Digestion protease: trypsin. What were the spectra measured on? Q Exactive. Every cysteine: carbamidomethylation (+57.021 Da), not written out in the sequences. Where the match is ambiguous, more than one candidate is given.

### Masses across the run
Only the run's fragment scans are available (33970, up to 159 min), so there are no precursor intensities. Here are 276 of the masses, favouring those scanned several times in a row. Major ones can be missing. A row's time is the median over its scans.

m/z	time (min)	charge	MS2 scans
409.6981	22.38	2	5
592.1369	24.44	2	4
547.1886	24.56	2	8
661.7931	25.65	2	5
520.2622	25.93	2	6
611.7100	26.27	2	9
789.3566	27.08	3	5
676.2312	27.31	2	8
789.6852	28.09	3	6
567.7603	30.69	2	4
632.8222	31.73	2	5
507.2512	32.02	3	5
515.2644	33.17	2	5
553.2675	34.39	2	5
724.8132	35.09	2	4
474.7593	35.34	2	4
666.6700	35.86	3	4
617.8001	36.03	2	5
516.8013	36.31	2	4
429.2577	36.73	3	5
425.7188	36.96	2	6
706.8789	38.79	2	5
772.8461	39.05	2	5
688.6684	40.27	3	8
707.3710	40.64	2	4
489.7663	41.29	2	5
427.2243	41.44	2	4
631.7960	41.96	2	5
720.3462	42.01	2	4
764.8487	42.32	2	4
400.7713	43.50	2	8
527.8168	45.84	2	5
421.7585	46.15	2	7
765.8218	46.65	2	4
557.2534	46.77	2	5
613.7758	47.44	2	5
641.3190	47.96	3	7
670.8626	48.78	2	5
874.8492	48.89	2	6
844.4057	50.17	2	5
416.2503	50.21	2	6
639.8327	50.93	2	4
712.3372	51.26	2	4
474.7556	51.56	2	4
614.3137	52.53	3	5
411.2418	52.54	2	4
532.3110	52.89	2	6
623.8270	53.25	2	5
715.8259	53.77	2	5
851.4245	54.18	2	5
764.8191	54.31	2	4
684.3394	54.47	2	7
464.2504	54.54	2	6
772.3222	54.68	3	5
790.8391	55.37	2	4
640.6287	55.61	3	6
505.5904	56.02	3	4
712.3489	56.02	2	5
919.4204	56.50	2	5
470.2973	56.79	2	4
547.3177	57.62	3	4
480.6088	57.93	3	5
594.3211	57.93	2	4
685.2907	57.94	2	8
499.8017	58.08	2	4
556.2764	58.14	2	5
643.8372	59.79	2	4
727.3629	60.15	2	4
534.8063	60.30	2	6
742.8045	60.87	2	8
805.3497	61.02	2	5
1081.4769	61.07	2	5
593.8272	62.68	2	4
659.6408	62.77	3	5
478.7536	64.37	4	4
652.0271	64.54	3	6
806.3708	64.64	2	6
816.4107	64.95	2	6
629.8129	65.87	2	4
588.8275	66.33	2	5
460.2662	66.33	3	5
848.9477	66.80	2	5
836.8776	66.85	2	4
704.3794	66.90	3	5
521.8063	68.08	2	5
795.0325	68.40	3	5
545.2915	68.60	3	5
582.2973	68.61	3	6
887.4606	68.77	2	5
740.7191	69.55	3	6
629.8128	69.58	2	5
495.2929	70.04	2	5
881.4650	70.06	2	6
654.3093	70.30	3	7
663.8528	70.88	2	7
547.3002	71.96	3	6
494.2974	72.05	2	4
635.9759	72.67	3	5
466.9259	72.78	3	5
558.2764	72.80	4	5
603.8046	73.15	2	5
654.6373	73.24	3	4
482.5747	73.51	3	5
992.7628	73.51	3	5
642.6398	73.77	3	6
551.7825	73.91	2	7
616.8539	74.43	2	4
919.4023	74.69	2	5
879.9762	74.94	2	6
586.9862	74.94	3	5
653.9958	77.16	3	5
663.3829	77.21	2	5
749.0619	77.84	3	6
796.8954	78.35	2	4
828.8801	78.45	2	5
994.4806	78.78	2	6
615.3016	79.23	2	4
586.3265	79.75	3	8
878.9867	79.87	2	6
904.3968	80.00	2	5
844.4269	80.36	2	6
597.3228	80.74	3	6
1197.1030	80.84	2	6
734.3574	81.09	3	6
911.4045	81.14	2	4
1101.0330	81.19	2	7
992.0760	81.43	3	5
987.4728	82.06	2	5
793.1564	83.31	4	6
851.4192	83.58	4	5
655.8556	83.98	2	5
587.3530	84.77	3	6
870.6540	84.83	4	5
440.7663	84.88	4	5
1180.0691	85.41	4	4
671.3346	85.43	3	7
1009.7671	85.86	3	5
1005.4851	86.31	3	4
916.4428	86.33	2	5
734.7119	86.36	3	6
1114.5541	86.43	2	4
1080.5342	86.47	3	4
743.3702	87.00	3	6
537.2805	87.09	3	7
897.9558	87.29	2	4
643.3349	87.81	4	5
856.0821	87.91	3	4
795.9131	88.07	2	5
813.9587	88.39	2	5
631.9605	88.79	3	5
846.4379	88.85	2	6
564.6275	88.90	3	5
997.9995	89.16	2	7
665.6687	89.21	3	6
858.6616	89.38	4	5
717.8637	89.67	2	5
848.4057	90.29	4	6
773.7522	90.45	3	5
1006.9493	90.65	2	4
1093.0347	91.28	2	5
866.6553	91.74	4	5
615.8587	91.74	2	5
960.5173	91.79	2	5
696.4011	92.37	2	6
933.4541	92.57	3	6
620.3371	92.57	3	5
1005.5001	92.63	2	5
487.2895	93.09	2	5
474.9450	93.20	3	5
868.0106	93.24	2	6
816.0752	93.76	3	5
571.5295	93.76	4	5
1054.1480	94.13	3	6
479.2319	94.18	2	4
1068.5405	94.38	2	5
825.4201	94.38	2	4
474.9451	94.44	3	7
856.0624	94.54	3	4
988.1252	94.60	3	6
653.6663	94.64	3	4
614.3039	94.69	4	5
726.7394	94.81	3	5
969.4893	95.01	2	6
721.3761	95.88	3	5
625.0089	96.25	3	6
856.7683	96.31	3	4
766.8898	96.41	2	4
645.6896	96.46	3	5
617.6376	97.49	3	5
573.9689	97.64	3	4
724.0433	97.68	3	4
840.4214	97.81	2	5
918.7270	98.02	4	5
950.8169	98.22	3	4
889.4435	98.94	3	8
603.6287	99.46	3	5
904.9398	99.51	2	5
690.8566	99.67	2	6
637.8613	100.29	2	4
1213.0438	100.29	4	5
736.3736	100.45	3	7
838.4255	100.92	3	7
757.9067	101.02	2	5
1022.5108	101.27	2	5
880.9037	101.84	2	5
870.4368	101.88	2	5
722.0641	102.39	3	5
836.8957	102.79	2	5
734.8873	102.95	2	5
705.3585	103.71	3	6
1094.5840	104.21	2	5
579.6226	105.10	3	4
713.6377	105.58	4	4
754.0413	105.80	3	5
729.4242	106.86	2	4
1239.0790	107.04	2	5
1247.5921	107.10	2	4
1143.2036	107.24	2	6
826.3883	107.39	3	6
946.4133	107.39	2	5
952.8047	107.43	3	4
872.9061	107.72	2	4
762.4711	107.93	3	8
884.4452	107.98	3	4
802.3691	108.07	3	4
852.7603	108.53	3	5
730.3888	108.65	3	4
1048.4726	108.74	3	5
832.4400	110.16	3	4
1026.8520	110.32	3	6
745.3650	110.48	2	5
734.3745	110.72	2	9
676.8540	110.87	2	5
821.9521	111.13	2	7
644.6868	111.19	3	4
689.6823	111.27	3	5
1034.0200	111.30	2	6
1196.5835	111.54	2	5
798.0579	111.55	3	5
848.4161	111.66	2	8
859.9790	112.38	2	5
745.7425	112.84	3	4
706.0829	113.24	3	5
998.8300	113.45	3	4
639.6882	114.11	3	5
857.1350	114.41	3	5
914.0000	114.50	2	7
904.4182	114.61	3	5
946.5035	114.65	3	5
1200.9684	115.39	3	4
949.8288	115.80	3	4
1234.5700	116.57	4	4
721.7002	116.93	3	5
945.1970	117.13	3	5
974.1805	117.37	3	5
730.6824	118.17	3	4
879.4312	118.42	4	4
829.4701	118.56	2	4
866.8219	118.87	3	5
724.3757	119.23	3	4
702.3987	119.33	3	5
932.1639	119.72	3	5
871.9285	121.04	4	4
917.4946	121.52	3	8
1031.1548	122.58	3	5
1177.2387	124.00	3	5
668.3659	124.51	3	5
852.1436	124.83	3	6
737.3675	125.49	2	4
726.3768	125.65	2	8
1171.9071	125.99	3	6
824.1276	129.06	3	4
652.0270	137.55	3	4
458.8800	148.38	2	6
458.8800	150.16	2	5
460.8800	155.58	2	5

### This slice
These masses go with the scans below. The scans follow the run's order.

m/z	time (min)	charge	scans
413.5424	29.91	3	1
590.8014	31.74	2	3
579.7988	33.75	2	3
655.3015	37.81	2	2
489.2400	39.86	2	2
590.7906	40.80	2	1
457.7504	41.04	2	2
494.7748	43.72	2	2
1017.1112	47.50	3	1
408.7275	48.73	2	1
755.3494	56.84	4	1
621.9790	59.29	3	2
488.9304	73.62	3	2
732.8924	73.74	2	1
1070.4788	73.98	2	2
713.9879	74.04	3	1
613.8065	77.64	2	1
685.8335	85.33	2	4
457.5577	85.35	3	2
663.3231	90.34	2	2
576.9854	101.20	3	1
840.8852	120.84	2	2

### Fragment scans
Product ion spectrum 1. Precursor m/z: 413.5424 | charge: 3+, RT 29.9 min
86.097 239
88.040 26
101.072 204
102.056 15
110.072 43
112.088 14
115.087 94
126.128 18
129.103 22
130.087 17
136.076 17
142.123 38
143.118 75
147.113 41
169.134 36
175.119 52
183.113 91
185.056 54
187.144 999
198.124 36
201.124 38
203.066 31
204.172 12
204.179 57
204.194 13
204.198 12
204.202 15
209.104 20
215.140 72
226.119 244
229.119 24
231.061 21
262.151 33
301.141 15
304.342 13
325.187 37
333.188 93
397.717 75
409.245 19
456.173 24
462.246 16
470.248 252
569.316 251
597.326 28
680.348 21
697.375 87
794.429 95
First choice: TLDDPQVHASR
Confidence: secure, 99%
Identified fragments: 86.097 Imm-L/I | 88.040 Imm-D | 101.072 Imm-Q | 110.072 Imm-H | 112.088 Imm-R-NH3 | 175.119 y1 | 187.144 a2 | 198.124 internal PQ-CO | 201.124 internal LD-CO | 203.066 internal DD-CO | 209.104 internal HA | 215.140 b2 | 226.119 internal PQ | 229.119 internal LD | 231.061 internal DD | 262.151 y2 | 325.187 internal PQV | 333.188 y3 | 397.717 y7^2 | 456.173 internal DDPQ | 462.246 internal PQVH | 470.248 y4 | 569.316 y5 | 680.348 y6-NH3 | 697.375 y6 | 794.429 y7

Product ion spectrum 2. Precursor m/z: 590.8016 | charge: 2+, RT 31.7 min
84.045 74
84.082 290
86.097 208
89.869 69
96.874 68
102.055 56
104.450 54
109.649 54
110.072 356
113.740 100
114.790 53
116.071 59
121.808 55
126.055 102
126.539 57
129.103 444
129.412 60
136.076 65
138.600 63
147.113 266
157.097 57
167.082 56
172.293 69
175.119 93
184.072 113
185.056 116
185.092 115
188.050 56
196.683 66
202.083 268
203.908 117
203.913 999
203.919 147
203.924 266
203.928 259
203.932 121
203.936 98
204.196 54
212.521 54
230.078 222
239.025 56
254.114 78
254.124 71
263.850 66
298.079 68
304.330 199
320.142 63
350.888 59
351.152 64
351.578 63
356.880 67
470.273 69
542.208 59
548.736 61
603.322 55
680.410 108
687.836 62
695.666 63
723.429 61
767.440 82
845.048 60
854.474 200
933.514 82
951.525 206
First choice: NDPSSPLHSVK
Confidence: secure, 99%
Identified fragments: 84.082 Imm-K-NH3 | 86.097 Imm-L/I | 110.072 Imm-H | 129.103 y1-H2O | 147.113 y1 | 202.083 a2 | 230.078 b2 | 470.273 y4 | 680.410 y6 | 767.440 y7 | 854.474 y8 | 933.514 y9-H2O | 951.525 y9

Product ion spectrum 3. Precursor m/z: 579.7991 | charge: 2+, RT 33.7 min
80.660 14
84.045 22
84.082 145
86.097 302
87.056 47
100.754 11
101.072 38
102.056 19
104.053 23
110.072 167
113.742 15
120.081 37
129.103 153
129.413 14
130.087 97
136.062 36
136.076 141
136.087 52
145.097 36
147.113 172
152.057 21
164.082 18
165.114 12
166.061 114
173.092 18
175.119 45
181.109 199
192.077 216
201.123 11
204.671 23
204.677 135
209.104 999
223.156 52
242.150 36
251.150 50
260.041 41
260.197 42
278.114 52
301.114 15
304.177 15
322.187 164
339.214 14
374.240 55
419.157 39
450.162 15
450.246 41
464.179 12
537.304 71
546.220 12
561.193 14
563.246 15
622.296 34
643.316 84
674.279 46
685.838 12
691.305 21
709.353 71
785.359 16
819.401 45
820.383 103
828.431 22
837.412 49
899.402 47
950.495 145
First choice: AHIQGDYNIK
Confidence: secure, 99%
Identified fragments: 84.045 Imm-Q-NH3 | 84.082 Imm-K-NH3 | 86.097 Imm-L/I | 87.056 Imm-N | 101.072 Imm-Q | 110.072 Imm-H | 129.103 y1-H2O | 130.087 y1-NH3 | 136.076 Imm-Y | 147.113 y1 | 181.109 a2 | 209.104 b2 | 223.156 internal HI-CO | 242.150 internal IQ | 251.150 internal HI | 260.197 y2 | 278.114 internal YN | 301.114 internal QGD | 304.177 b3-H2O | 322.187 b3 | 374.240 y3 | 450.162 internal GDYN | 450.246 b4 | 464.179 internal QGDY | 537.304 y4 | 622.296 b6 | 709.353 y6 | 785.359 b7 | 819.401 y7-H2O | 820.383 y7-NH3 | 837.412 y7 | 899.402 b8 | 950.495 y8

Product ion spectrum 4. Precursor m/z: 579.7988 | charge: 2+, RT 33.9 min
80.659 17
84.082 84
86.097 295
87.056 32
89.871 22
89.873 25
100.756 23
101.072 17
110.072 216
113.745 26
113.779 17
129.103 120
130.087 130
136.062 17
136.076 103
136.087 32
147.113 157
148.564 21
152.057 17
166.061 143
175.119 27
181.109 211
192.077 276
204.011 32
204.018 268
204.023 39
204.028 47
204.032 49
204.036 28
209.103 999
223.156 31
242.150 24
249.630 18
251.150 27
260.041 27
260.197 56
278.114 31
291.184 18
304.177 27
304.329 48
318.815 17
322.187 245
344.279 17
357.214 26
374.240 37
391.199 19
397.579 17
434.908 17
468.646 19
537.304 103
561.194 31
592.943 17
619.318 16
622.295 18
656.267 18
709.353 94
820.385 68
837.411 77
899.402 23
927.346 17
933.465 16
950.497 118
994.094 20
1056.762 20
The same precursor as scan 3 and at about the same time. The peaks in common include scan 3's b8, y1, y2, y3, y4, y6, y7 and y8.
First choice: AHIQGDYNIK
Confidence: secure, 99%
Identified fragments: 84.082 Imm-K-NH3 | 86.097 Imm-L/I | 87.056 Imm-N | 101.072 Imm-Q | 110.072 Imm-H | 129.103 y1-H2O | 130.087 y1-NH3 | 136.076 Imm-Y | 147.113 y1 | 181.109 a2 | 209.103 b2 | 223.156 internal HI-CO | 242.150 internal IQ | 251.150 internal HI | 260.197 y2 | 278.114 internal YN | 304.177 b3-H2O | 322.187 b3 | 357.214 y3-NH3 | 374.240 y3 | 391.199 internal YNI | 537.304 y4 | 622.295 b6 | 709.353 y6 | 820.385 y7-NH3 | 837.411 y7 | 899.402 b8 | 933.465 y8-NH3 | 950.497 y8

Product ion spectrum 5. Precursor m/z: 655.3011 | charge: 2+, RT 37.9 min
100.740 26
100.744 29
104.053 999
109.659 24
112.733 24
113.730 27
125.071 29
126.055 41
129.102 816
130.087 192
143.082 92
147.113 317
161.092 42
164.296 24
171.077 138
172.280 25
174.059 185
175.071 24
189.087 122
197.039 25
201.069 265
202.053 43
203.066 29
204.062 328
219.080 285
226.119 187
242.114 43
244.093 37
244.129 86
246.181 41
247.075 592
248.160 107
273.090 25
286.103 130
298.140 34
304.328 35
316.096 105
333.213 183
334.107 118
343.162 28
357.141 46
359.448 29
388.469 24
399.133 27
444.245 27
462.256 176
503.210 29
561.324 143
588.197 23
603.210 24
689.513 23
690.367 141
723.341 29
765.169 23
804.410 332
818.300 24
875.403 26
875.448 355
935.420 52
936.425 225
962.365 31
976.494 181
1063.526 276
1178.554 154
First choice: MDSTANEVESVK
Confidence: secure, 99%
Identified fragments: 104.053 Imm-M | 129.102 y1-H2O | 130.087 y1-NH3 | 147.113 y1 | 161.092 internal ST-CO | 171.077 internal ST-H2O | 175.071 internal DS-CO | 189.087 internal ST | 203.066 internal DS | 219.080 a2 | 244.093 internal NE | 246.181 y2 | 247.075 b2 | 316.096 b3-H2O | 333.213 y3 | 334.107 b3 | 343.162 internal NEV | 444.245 y4-H2O | 462.256 y4 | 561.324 y5 | 603.210 b6-NH3 | 690.367 y6 | 804.410 y7 | 875.448 y8 | 976.494 y9 | 1063.526 y10 | 1178.554 y11

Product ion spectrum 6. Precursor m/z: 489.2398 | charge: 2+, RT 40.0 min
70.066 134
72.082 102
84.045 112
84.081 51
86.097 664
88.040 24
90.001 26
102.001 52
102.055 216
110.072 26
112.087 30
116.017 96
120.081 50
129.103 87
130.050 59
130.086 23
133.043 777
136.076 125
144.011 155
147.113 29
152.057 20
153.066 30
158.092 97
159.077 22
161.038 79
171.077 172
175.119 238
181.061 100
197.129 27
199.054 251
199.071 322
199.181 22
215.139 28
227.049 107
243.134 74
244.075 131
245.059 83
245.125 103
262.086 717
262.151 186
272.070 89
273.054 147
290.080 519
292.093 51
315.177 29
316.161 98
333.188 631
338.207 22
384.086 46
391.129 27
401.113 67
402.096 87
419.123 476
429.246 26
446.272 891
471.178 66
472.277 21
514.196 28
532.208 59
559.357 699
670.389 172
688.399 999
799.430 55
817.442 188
First choice: CEELLASR
Confidence: secure, 99%
Identified fragments: 84.045 Imm-E-H2O | 86.097 Imm-L/I | 102.055 Imm-E | 112.087 Imm-R-NH3 | 133.043 a1 | 158.092 y1-NH3 | 159.077 internal AS | 175.119 y1 | 215.139 internal EL-CO | 243.134 internal EL | 245.125 y2-NH3 | 262.086 a2 | 262.151 y2 | 272.070 b2-H2O | 290.080 b2 | 315.177 y3-H2O | 316.161 y3-NH3 | 333.188 y3 | 391.129 a3 | 401.113 b3-H2O | 419.123 b3 | 429.246 y4-NH3 | 446.272 y4 | 514.196 b4-H2O | 532.208 b4 | 559.357 y5 | 670.389 y6-H2O | 688.399 y6 | 799.430 y7-H2O | 817.442 y7

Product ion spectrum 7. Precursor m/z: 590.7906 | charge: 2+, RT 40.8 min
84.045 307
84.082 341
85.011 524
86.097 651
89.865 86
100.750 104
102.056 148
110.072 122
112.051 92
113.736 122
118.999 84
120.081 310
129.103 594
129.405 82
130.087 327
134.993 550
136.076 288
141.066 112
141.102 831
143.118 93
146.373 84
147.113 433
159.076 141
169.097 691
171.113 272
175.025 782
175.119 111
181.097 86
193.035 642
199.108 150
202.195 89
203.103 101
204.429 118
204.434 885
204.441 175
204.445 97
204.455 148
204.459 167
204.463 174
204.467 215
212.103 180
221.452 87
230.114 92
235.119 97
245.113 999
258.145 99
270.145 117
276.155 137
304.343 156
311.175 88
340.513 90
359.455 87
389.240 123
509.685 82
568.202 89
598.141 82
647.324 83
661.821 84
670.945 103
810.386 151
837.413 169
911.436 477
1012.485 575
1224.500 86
First choice: APTTYEEIEK
Confidence: secure, 99%
Identified fragments: 84.045 Imm-E-H2O | 84.082 Imm-K-NH3 | 86.097 Imm-L/I | 102.056 Imm-E | 129.103 y1-H2O | 130.087 y1-NH3 | 136.076 Imm-Y | 141.102 a2 | 147.113 y1 | 169.097 b2 | 258.145 y2-H2O | 270.145 b3 | 276.155 y2 | 389.240 y3 | 647.324 y5 | 810.386 y6 | 911.436 y7 | 1012.485 y8

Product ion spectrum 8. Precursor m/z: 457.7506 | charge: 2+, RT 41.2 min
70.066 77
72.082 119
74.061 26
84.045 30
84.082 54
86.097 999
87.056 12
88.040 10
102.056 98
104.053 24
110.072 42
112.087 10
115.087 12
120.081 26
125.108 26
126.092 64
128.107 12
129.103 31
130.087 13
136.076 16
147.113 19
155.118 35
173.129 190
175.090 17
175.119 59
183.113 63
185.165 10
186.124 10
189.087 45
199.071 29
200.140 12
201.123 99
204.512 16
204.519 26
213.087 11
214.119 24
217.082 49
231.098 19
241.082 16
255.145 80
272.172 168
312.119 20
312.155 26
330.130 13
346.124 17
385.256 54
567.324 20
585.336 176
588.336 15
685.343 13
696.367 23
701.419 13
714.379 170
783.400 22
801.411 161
First choice: LSEEALPR
Confidence: secure, 99%
Identified fragments: 70.066 Imm-P | 84.045 Imm-E-H2O | 86.097 Imm-L/I | 102.056 Imm-E | 112.087 Imm-R-NH3 | 173.129 a2 | 175.119 y1 | 183.113 b2-H2O | 189.087 internal SE-CO | 199.071 internal SE-H2O | 201.123 b2 | 217.082 internal SE | 255.145 y2-NH3 | 272.172 y2 | 312.119 internal EEA-H2O | 312.155 b3-H2O | 330.130 internal EEA | 346.124 internal SEE | 385.256 y3 | 567.324 y5-H2O | 585.336 y5 | 696.367 y6-H2O | 714.379 y6 | 783.400 y7-H2O | 801.411 y7

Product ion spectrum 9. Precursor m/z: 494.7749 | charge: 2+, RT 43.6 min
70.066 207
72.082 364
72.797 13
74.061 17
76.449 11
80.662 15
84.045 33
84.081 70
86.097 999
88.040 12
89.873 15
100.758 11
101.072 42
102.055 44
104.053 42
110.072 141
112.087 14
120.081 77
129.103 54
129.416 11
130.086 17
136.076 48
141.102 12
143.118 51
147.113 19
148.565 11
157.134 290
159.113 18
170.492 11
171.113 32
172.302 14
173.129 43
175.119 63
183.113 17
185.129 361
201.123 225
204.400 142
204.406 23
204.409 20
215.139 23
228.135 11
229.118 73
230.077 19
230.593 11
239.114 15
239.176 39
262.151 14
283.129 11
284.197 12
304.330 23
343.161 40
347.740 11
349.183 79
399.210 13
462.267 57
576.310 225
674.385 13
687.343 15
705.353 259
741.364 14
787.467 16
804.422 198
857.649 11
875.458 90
First choice: LAVENLSSR
Confidence: secure, 99%
Identified fragments: 72.082 Imm-V | 84.045 Imm-E-H2O | 86.097 Imm-L/I | 102.055 Imm-E | 112.087 Imm-R-NH3 | 143.118 internal AV-CO | 157.134 a2 | 171.113 internal AV | 173.129 internal LS-CO | 175.119 y1 | 183.113 internal LS-H2O | 185.129 b2 | 201.123 internal LS | 228.135 internal NL | 229.118 internal VE | 262.151 y2 | 284.197 b3 | 343.161 internal VEN | 349.183 y3 | 462.267 y4 | 576.310 y5 | 687.343 y6-H2O | 705.353 y6 | 804.422 y7 | 875.458 y8

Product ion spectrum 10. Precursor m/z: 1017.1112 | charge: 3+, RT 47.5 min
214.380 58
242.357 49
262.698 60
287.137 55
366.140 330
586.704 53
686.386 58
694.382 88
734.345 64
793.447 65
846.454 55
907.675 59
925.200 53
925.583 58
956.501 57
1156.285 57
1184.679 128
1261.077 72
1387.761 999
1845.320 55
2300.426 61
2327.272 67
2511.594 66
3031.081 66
First choice: no confident match

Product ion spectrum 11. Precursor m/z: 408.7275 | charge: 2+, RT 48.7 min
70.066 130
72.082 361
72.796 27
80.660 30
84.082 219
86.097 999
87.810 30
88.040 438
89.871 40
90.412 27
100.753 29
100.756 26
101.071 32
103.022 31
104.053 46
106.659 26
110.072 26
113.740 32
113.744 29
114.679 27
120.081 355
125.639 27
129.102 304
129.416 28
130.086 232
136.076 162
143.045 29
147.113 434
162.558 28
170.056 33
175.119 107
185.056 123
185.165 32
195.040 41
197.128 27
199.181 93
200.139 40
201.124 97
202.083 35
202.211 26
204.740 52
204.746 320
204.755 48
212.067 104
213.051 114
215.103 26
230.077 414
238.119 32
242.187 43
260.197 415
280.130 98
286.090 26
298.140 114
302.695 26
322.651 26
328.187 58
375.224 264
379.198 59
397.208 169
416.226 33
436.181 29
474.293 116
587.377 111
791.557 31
First choice: DNLVDLK
Confidence: secure, 98%
Identified fragments: 72.082 Imm-V | 84.082 Imm-K-NH3 | 86.097 Imm-L/I | 88.040 a1 | 129.102 y1-H2O | 130.086 y1-NH3 | 147.113 y1 | 202.083 a2 | 212.067 b2-H2O | 213.051 b2-NH3 | 215.103 internal VD | 230.077 b2 | 242.187 y2-H2O | 260.197 y2 | 328.187 internal LVD | 375.224 y3 | 474.293 y4 | 587.377 y5

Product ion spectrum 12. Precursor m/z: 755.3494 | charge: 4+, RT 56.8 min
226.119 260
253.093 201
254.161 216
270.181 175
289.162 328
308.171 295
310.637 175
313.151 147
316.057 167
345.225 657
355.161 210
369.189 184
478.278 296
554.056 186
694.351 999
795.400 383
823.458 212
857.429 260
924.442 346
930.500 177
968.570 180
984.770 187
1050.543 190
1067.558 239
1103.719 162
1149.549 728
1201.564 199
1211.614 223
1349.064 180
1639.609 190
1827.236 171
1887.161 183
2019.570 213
First choice: RPDLPDGHDGWQAHDATPQETSEGVFR
Confidence: probable, 90%
Identified fragments: 254.161 b2 | 355.161 internal PQE | 369.189 b3 | 478.278 y4 | 694.351 b6 | 795.400 y7 | 924.442 y8 | 1149.549 y10

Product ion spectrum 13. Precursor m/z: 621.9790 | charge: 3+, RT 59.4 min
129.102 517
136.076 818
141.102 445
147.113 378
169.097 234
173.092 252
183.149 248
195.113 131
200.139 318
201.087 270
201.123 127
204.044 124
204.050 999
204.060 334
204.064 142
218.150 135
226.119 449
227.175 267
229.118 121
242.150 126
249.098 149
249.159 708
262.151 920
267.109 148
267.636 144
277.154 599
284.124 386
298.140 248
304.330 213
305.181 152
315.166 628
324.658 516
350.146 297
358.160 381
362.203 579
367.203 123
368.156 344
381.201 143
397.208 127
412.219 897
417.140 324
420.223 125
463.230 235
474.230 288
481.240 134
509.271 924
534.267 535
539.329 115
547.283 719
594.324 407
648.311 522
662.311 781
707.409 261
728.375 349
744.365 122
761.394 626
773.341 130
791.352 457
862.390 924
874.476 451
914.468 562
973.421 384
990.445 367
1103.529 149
First choice: PADLHNLLQAEDGQGSAK
Confidence: secure, 99%
Identified fragments: 129.102 y1-H2O | 141.102 a2 | 147.113 y1 | 169.097 b2 | 173.092 y4-NH3^2 | 200.139 y2-H2O | 201.087 internal AE | 201.123 y2-NH3 | 218.150 y2 | 227.175 internal LL | 229.118 internal DL | 242.150 internal LQ | 267.636 b5^2 | 284.124 b3 | 305.181 y3 | 324.658 b6^2 | 362.203 y4 | 381.201 b7^2 | 397.208 b4 | 534.267 b5 | 547.283 y6 | 648.311 b6 | 662.311 y7 | 744.365 b7-NH3 | 761.394 b7 | 773.341 y8-H2O | 791.352 y8 | 862.390 y9 | 874.476 b8 | 973.421 y10-NH3 | 990.445 y10 | 1103.529 y11

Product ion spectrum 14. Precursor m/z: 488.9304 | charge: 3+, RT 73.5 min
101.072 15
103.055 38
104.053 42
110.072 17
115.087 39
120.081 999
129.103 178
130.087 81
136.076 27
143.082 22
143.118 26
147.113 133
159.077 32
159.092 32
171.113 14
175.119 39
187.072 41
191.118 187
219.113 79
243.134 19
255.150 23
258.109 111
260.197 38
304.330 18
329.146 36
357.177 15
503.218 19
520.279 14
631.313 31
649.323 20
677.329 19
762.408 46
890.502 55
First choice: FAADAVKLEEMIK
Confidence: secure, 99%
Identified fragments: 104.053 Imm-M | 115.087 internal AA-CO | 120.081 Imm-F | 129.103 y1-H2O | 130.087 y1-NH3 | 143.082 internal AA | 143.118 internal AV-CO | 147.113 y1 | 159.077 internal AD-CO | 171.113 internal AV | 187.072 internal AD | 191.118 a2 | 219.113 b2 | 243.134 internal LE | 258.109 internal AAD | 260.197 y2 | 329.146 internal AADA | 357.177 internal ADAV | 503.218 internal LEEM | 520.279 y4 | 631.313 y5-H2O | 649.323 y5 | 762.408 y6 | 890.502 y7

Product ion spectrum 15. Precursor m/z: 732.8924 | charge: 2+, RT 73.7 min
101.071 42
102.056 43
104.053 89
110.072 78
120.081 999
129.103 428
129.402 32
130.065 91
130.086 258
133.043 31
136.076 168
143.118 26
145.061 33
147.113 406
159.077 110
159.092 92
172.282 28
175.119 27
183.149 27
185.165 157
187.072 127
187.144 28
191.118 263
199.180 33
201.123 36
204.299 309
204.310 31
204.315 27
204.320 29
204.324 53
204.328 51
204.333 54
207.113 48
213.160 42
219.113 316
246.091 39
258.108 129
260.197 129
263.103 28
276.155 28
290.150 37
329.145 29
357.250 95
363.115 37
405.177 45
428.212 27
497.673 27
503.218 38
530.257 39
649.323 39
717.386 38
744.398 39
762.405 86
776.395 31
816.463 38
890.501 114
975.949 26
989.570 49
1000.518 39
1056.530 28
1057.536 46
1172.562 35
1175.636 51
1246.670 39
Same neutral mass as scan 14, at another charge and at about the same time. Shared peaks include that scan's b2, y1, y2, y5, y6 and y7.
First choice: FAADAVKLEEMIK
Confidence: secure, 99%
Identified fragments: 102.056 Imm-E | 104.053 Imm-M | 120.081 Imm-F | 129.103 y1-H2O | 130.086 y1-NH3 | 147.113 y1 | 159.077 internal AD-CO | 187.072 internal AD | 191.118 a2 | 219.113 b2 | 258.108 internal AAD | 260.197 y2 | 290.150 b3 | 329.145 internal AADA | 405.177 b4 | 503.218 internal LEEM | 649.323 y5 | 744.398 y6-H2O | 762.405 y6 | 816.463 b8 | 890.501 y7 | 989.570 y8 | 1056.530 b10-H2O | 1175.636 y10 | 1246.670 y11

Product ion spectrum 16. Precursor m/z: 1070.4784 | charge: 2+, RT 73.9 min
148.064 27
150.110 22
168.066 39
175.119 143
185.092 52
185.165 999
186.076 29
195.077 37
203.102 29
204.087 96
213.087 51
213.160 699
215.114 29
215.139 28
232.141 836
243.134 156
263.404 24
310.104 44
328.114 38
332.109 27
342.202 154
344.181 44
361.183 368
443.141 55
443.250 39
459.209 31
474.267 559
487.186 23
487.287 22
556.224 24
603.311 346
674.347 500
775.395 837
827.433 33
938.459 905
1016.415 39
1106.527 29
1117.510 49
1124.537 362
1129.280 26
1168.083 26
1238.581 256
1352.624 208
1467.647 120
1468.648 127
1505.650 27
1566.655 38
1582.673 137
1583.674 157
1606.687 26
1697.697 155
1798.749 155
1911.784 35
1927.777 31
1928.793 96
First choice: VLETDDDNNWYTAELEGR
Confidence: secure, 99%
Identified fragments: 175.119 y1 | 185.165 a2 | 213.160 b2 | 215.114 y2-NH3 | 215.139 internal LE-CO | 232.141 y2 | 243.134 internal LE | 332.109 internal TDD | 342.202 b3 | 344.181 internal LET | 361.183 y3 | 443.250 b4 | 459.209 internal LETD | 474.267 y4 | 603.311 y5 | 674.347 y6 | 775.395 y7 | 938.459 y8 | 1016.415 b9 | 1106.527 y9-H2O | 1124.537 y9 | 1238.581 y10 | 1352.624 y11 | 1467.647 y12 | 1468.648 y12 M+1 | 1582.673 y13 | 1583.674 y13 M+1 | 1697.697 y14 | 1798.749 y15

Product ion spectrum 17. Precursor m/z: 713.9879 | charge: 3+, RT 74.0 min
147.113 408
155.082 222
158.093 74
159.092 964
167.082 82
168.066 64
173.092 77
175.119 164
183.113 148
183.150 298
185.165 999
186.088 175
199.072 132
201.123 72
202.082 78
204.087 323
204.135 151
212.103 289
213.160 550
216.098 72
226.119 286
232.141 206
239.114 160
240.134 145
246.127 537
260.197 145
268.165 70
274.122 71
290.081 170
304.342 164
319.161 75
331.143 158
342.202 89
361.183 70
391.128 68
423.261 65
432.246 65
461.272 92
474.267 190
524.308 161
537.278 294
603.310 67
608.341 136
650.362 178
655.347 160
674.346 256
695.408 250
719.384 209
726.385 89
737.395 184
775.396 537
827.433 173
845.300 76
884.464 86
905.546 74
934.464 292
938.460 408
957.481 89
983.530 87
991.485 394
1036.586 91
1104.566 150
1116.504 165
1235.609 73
The same neutral mass as scan 16, in a different charge state and at about the same time. Recurring here: scan 16's y1, y2, y3, y4, y5, y6, y7 and y8.
First choice: VLETDDDNNWYTAELEGR
Confidence: secure, 99%
Identified fragments: 158.093 y1-NH3 | 159.092 Imm-W | 175.119 y1 | 185.165 a2 | 213.160 b2 | 232.141 y2 | 342.202 b3 | 361.183 y3 | 474.267 y4 | 603.310 y5 | 674.346 y6 | 775.396 y7 | 938.460 y8
Likely interfering peptide: LVEKPQPIMLGPNDFSNIK, 3+, precursor 714.05. Ions: 147.113 y1 | 260.197 y2 | 461.272 y4 | 608.341 y5 | 695.408 b6 | 905.546 b8 | 934.464 y8 | 991.485 y9 | 1036.586 b9 | 1104.566 y10 | 1235.609 y11

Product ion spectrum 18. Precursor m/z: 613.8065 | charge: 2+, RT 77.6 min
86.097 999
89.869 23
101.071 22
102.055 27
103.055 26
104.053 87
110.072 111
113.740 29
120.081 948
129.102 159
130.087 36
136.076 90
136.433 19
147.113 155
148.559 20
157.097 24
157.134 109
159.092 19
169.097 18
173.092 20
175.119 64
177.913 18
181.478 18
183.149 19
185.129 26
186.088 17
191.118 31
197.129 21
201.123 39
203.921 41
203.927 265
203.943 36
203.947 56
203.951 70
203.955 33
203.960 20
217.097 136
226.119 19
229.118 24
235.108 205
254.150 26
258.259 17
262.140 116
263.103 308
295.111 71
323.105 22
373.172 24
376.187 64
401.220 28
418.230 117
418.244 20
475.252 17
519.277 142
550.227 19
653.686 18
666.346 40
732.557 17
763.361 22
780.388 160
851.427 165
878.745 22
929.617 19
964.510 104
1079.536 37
First choice: FDLANFTGVDK
Confidence: secure, 99%
Identified fragments: 86.097 Imm-L/I | 120.081 Imm-F | 129.102 y1-H2O | 130.087 y1-NH3 | 147.113 y1 | 157.097 internal GV | 157.134 internal LA-CO | 185.129 internal LA | 186.088 internal AN | 201.123 internal DL-CO | 229.118 internal DL | 235.108 a2 | 262.140 y2 | 263.103 b2 | 373.172 internal TGVD | 376.187 b3 | 418.230 y4 | 519.277 y5 | 666.346 y6 | 763.361 y7-NH3 | 780.388 y7 | 851.427 y8 | 964.510 y9 | 1079.536 y10

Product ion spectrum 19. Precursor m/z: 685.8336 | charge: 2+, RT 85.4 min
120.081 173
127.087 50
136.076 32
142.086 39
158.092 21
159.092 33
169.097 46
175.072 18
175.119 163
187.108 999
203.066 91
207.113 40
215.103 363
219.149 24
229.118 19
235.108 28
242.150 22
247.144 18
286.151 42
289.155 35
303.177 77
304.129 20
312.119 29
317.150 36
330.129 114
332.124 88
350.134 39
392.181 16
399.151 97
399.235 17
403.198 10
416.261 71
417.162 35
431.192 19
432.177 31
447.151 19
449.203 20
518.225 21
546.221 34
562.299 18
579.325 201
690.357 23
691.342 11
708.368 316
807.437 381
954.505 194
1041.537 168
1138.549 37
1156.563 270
First choice: DVDSFVEYLQR
Confidence: secure, 99%
Identified fragments: 120.081 Imm-F | 136.076 Imm-Y | 158.092 y1-NH3 | 175.072 internal DS-CO | 175.119 y1 | 187.108 a2 | 203.066 internal DS | 207.113 internal SF-CO | 215.103 b2 | 219.149 internal FV-CO | 229.118 internal VE | 235.108 internal SF | 242.150 internal LQ | 247.144 internal FV | 286.151 y2-NH3 | 303.177 y2 | 312.119 b3-H2O | 330.129 b3 | 332.124 internal DSF-H2O | 350.134 internal DSF | 392.181 internal VEY | 399.151 b4-H2O | 399.235 y3-NH3 | 416.261 y3 | 417.162 b4 | 449.203 internal VDSF | 546.221 b5-H2O | 562.299 y4-NH3 | 579.325 y4 | 690.357 y5-H2O | 691.342 y5-NH3 | 708.368 y5 | 807.437 y6 | 954.505 y7 | 1041.537 y8 | 1138.549 y9-H2O | 1156.563 y9

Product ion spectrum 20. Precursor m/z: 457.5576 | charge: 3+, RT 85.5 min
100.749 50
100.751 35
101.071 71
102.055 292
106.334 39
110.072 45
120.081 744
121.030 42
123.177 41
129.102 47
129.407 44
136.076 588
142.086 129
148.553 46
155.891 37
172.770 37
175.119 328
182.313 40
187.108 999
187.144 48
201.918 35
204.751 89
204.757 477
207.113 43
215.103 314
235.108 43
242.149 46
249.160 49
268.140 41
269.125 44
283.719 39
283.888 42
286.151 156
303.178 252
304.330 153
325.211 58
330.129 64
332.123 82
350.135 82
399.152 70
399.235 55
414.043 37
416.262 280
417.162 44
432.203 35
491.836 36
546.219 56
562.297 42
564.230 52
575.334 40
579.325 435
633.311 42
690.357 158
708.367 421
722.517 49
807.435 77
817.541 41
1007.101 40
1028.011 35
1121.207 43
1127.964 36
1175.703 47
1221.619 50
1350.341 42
The same neutral mass as scan 19, in a different charge state and at about the same time. The peaks in common include that scan's b3, b4, y1, y2, y3, y4, y5 and y6.
First choice: DVDSFVEYLQR
Confidence: secure, 99%
Identified fragments: 101.071 Imm-Q | 102.055 Imm-E | 120.081 Imm-F | 136.076 Imm-Y | 175.119 y1 | 187.108 a2 | 207.113 internal SF-CO | 215.103 b2 | 235.108 internal SF | 242.149 internal LQ | 286.151 y2-NH3 | 303.178 y2 | 330.129 b3 | 332.123 internal DSF-H2O | 350.135 internal DSF | 399.152 b4-H2O | 399.235 y3-NH3 | 416.262 y3 | 417.162 b4 | 546.219 b5-H2O | 562.297 y4-NH3 | 564.230 b5 | 579.325 y4 | 690.357 y5-H2O | 708.367 y5 | 807.435 y6

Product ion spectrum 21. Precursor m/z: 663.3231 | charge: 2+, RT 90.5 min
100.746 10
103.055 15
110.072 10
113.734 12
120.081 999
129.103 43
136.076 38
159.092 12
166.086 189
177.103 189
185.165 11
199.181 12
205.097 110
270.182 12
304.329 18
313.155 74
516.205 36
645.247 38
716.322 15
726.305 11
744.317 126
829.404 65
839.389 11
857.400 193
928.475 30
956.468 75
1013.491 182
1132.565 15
First choice: ERDDEVIVGFF
Confidence: secure, 99%
Identified fragments: 120.081 Imm-F | 166.086 y1 | 177.103 internal GF-CO | 205.097 internal GF | 270.182 internal IVG | 313.155 y2 | 516.205 b4 | 645.247 b5 | 716.322 a6 | 726.305 b6-H2O | 744.317 b6 | 829.404 a7 | 839.389 b7-H2O | 857.400 b7 | 928.475 a8 | 956.468 b8 | 1013.491 b9

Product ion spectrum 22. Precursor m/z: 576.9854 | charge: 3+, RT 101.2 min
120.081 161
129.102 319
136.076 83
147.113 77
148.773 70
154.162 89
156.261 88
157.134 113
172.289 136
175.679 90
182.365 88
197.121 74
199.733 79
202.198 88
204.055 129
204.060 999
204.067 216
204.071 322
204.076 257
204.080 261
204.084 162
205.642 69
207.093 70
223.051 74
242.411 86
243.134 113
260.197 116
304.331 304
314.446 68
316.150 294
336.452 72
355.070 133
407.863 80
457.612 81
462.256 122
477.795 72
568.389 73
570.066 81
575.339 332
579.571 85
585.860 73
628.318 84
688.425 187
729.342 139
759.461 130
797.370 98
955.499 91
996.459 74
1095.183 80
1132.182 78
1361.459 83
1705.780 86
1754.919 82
First choice: DNKIEELQAILSDLK
Confidence: probable, 90%
Identified fragments: 129.102 y1-H2O | 147.113 y1 | 260.197 y2 | 462.256 y4 | 575.339 y5 | 688.425 y6 | 729.342 b6 | 759.461 y7

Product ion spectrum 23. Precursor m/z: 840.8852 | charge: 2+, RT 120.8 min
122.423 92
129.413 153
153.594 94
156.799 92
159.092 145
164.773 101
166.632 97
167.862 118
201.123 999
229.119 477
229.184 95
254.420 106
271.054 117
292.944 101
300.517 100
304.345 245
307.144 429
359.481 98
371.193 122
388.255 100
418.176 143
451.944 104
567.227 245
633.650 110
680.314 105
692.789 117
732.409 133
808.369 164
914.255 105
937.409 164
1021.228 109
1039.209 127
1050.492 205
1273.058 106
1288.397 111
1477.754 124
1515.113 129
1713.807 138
First choice: DLESWIEQLMECK
Confidence: secure, 99%
Identified fragments: 159.092 Imm-W | 201.123 a2 | 229.119 b2 | 307.144 y2 | 371.193 internal IEQ | 418.176 y3-H2O | 567.227 y4 | 680.314 y5 | 808.369 y6 | 937.409 y7 | 1050.492 y8

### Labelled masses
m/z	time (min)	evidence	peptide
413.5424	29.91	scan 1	TLDDPQVHASR
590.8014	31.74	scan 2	NDPSSPLHSVK
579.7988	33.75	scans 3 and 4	AHIQGDYNIK
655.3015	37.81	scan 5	MDSTANEVESVK
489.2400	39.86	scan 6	CEELLASR
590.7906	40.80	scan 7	APTTYEEIEK
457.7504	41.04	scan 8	LSEEALPR
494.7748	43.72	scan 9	LAVENLSSR
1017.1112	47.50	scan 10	unassigned
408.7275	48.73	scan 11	DNLVDLK
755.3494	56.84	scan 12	RPDLPDGHDGWQAHDATPQETSEGVFR
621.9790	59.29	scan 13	PADLHNLLQAEDGQGSAK
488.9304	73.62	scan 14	FAADAVKLEEMIK
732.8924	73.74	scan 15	FAADAVKLEEMIK
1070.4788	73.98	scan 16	VLETDDDNNWYTAELEGR
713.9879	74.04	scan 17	VLETDDDNNWYTAELEGR
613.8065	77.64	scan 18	FDLANFTGVDK
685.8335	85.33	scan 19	DVDSFVEYLQR
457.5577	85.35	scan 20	DVDSFVEYLQR
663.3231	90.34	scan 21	ERDDEVIVGFF
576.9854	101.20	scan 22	DNKIEELQAILSDLK
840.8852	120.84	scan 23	DLESWIEQLMECK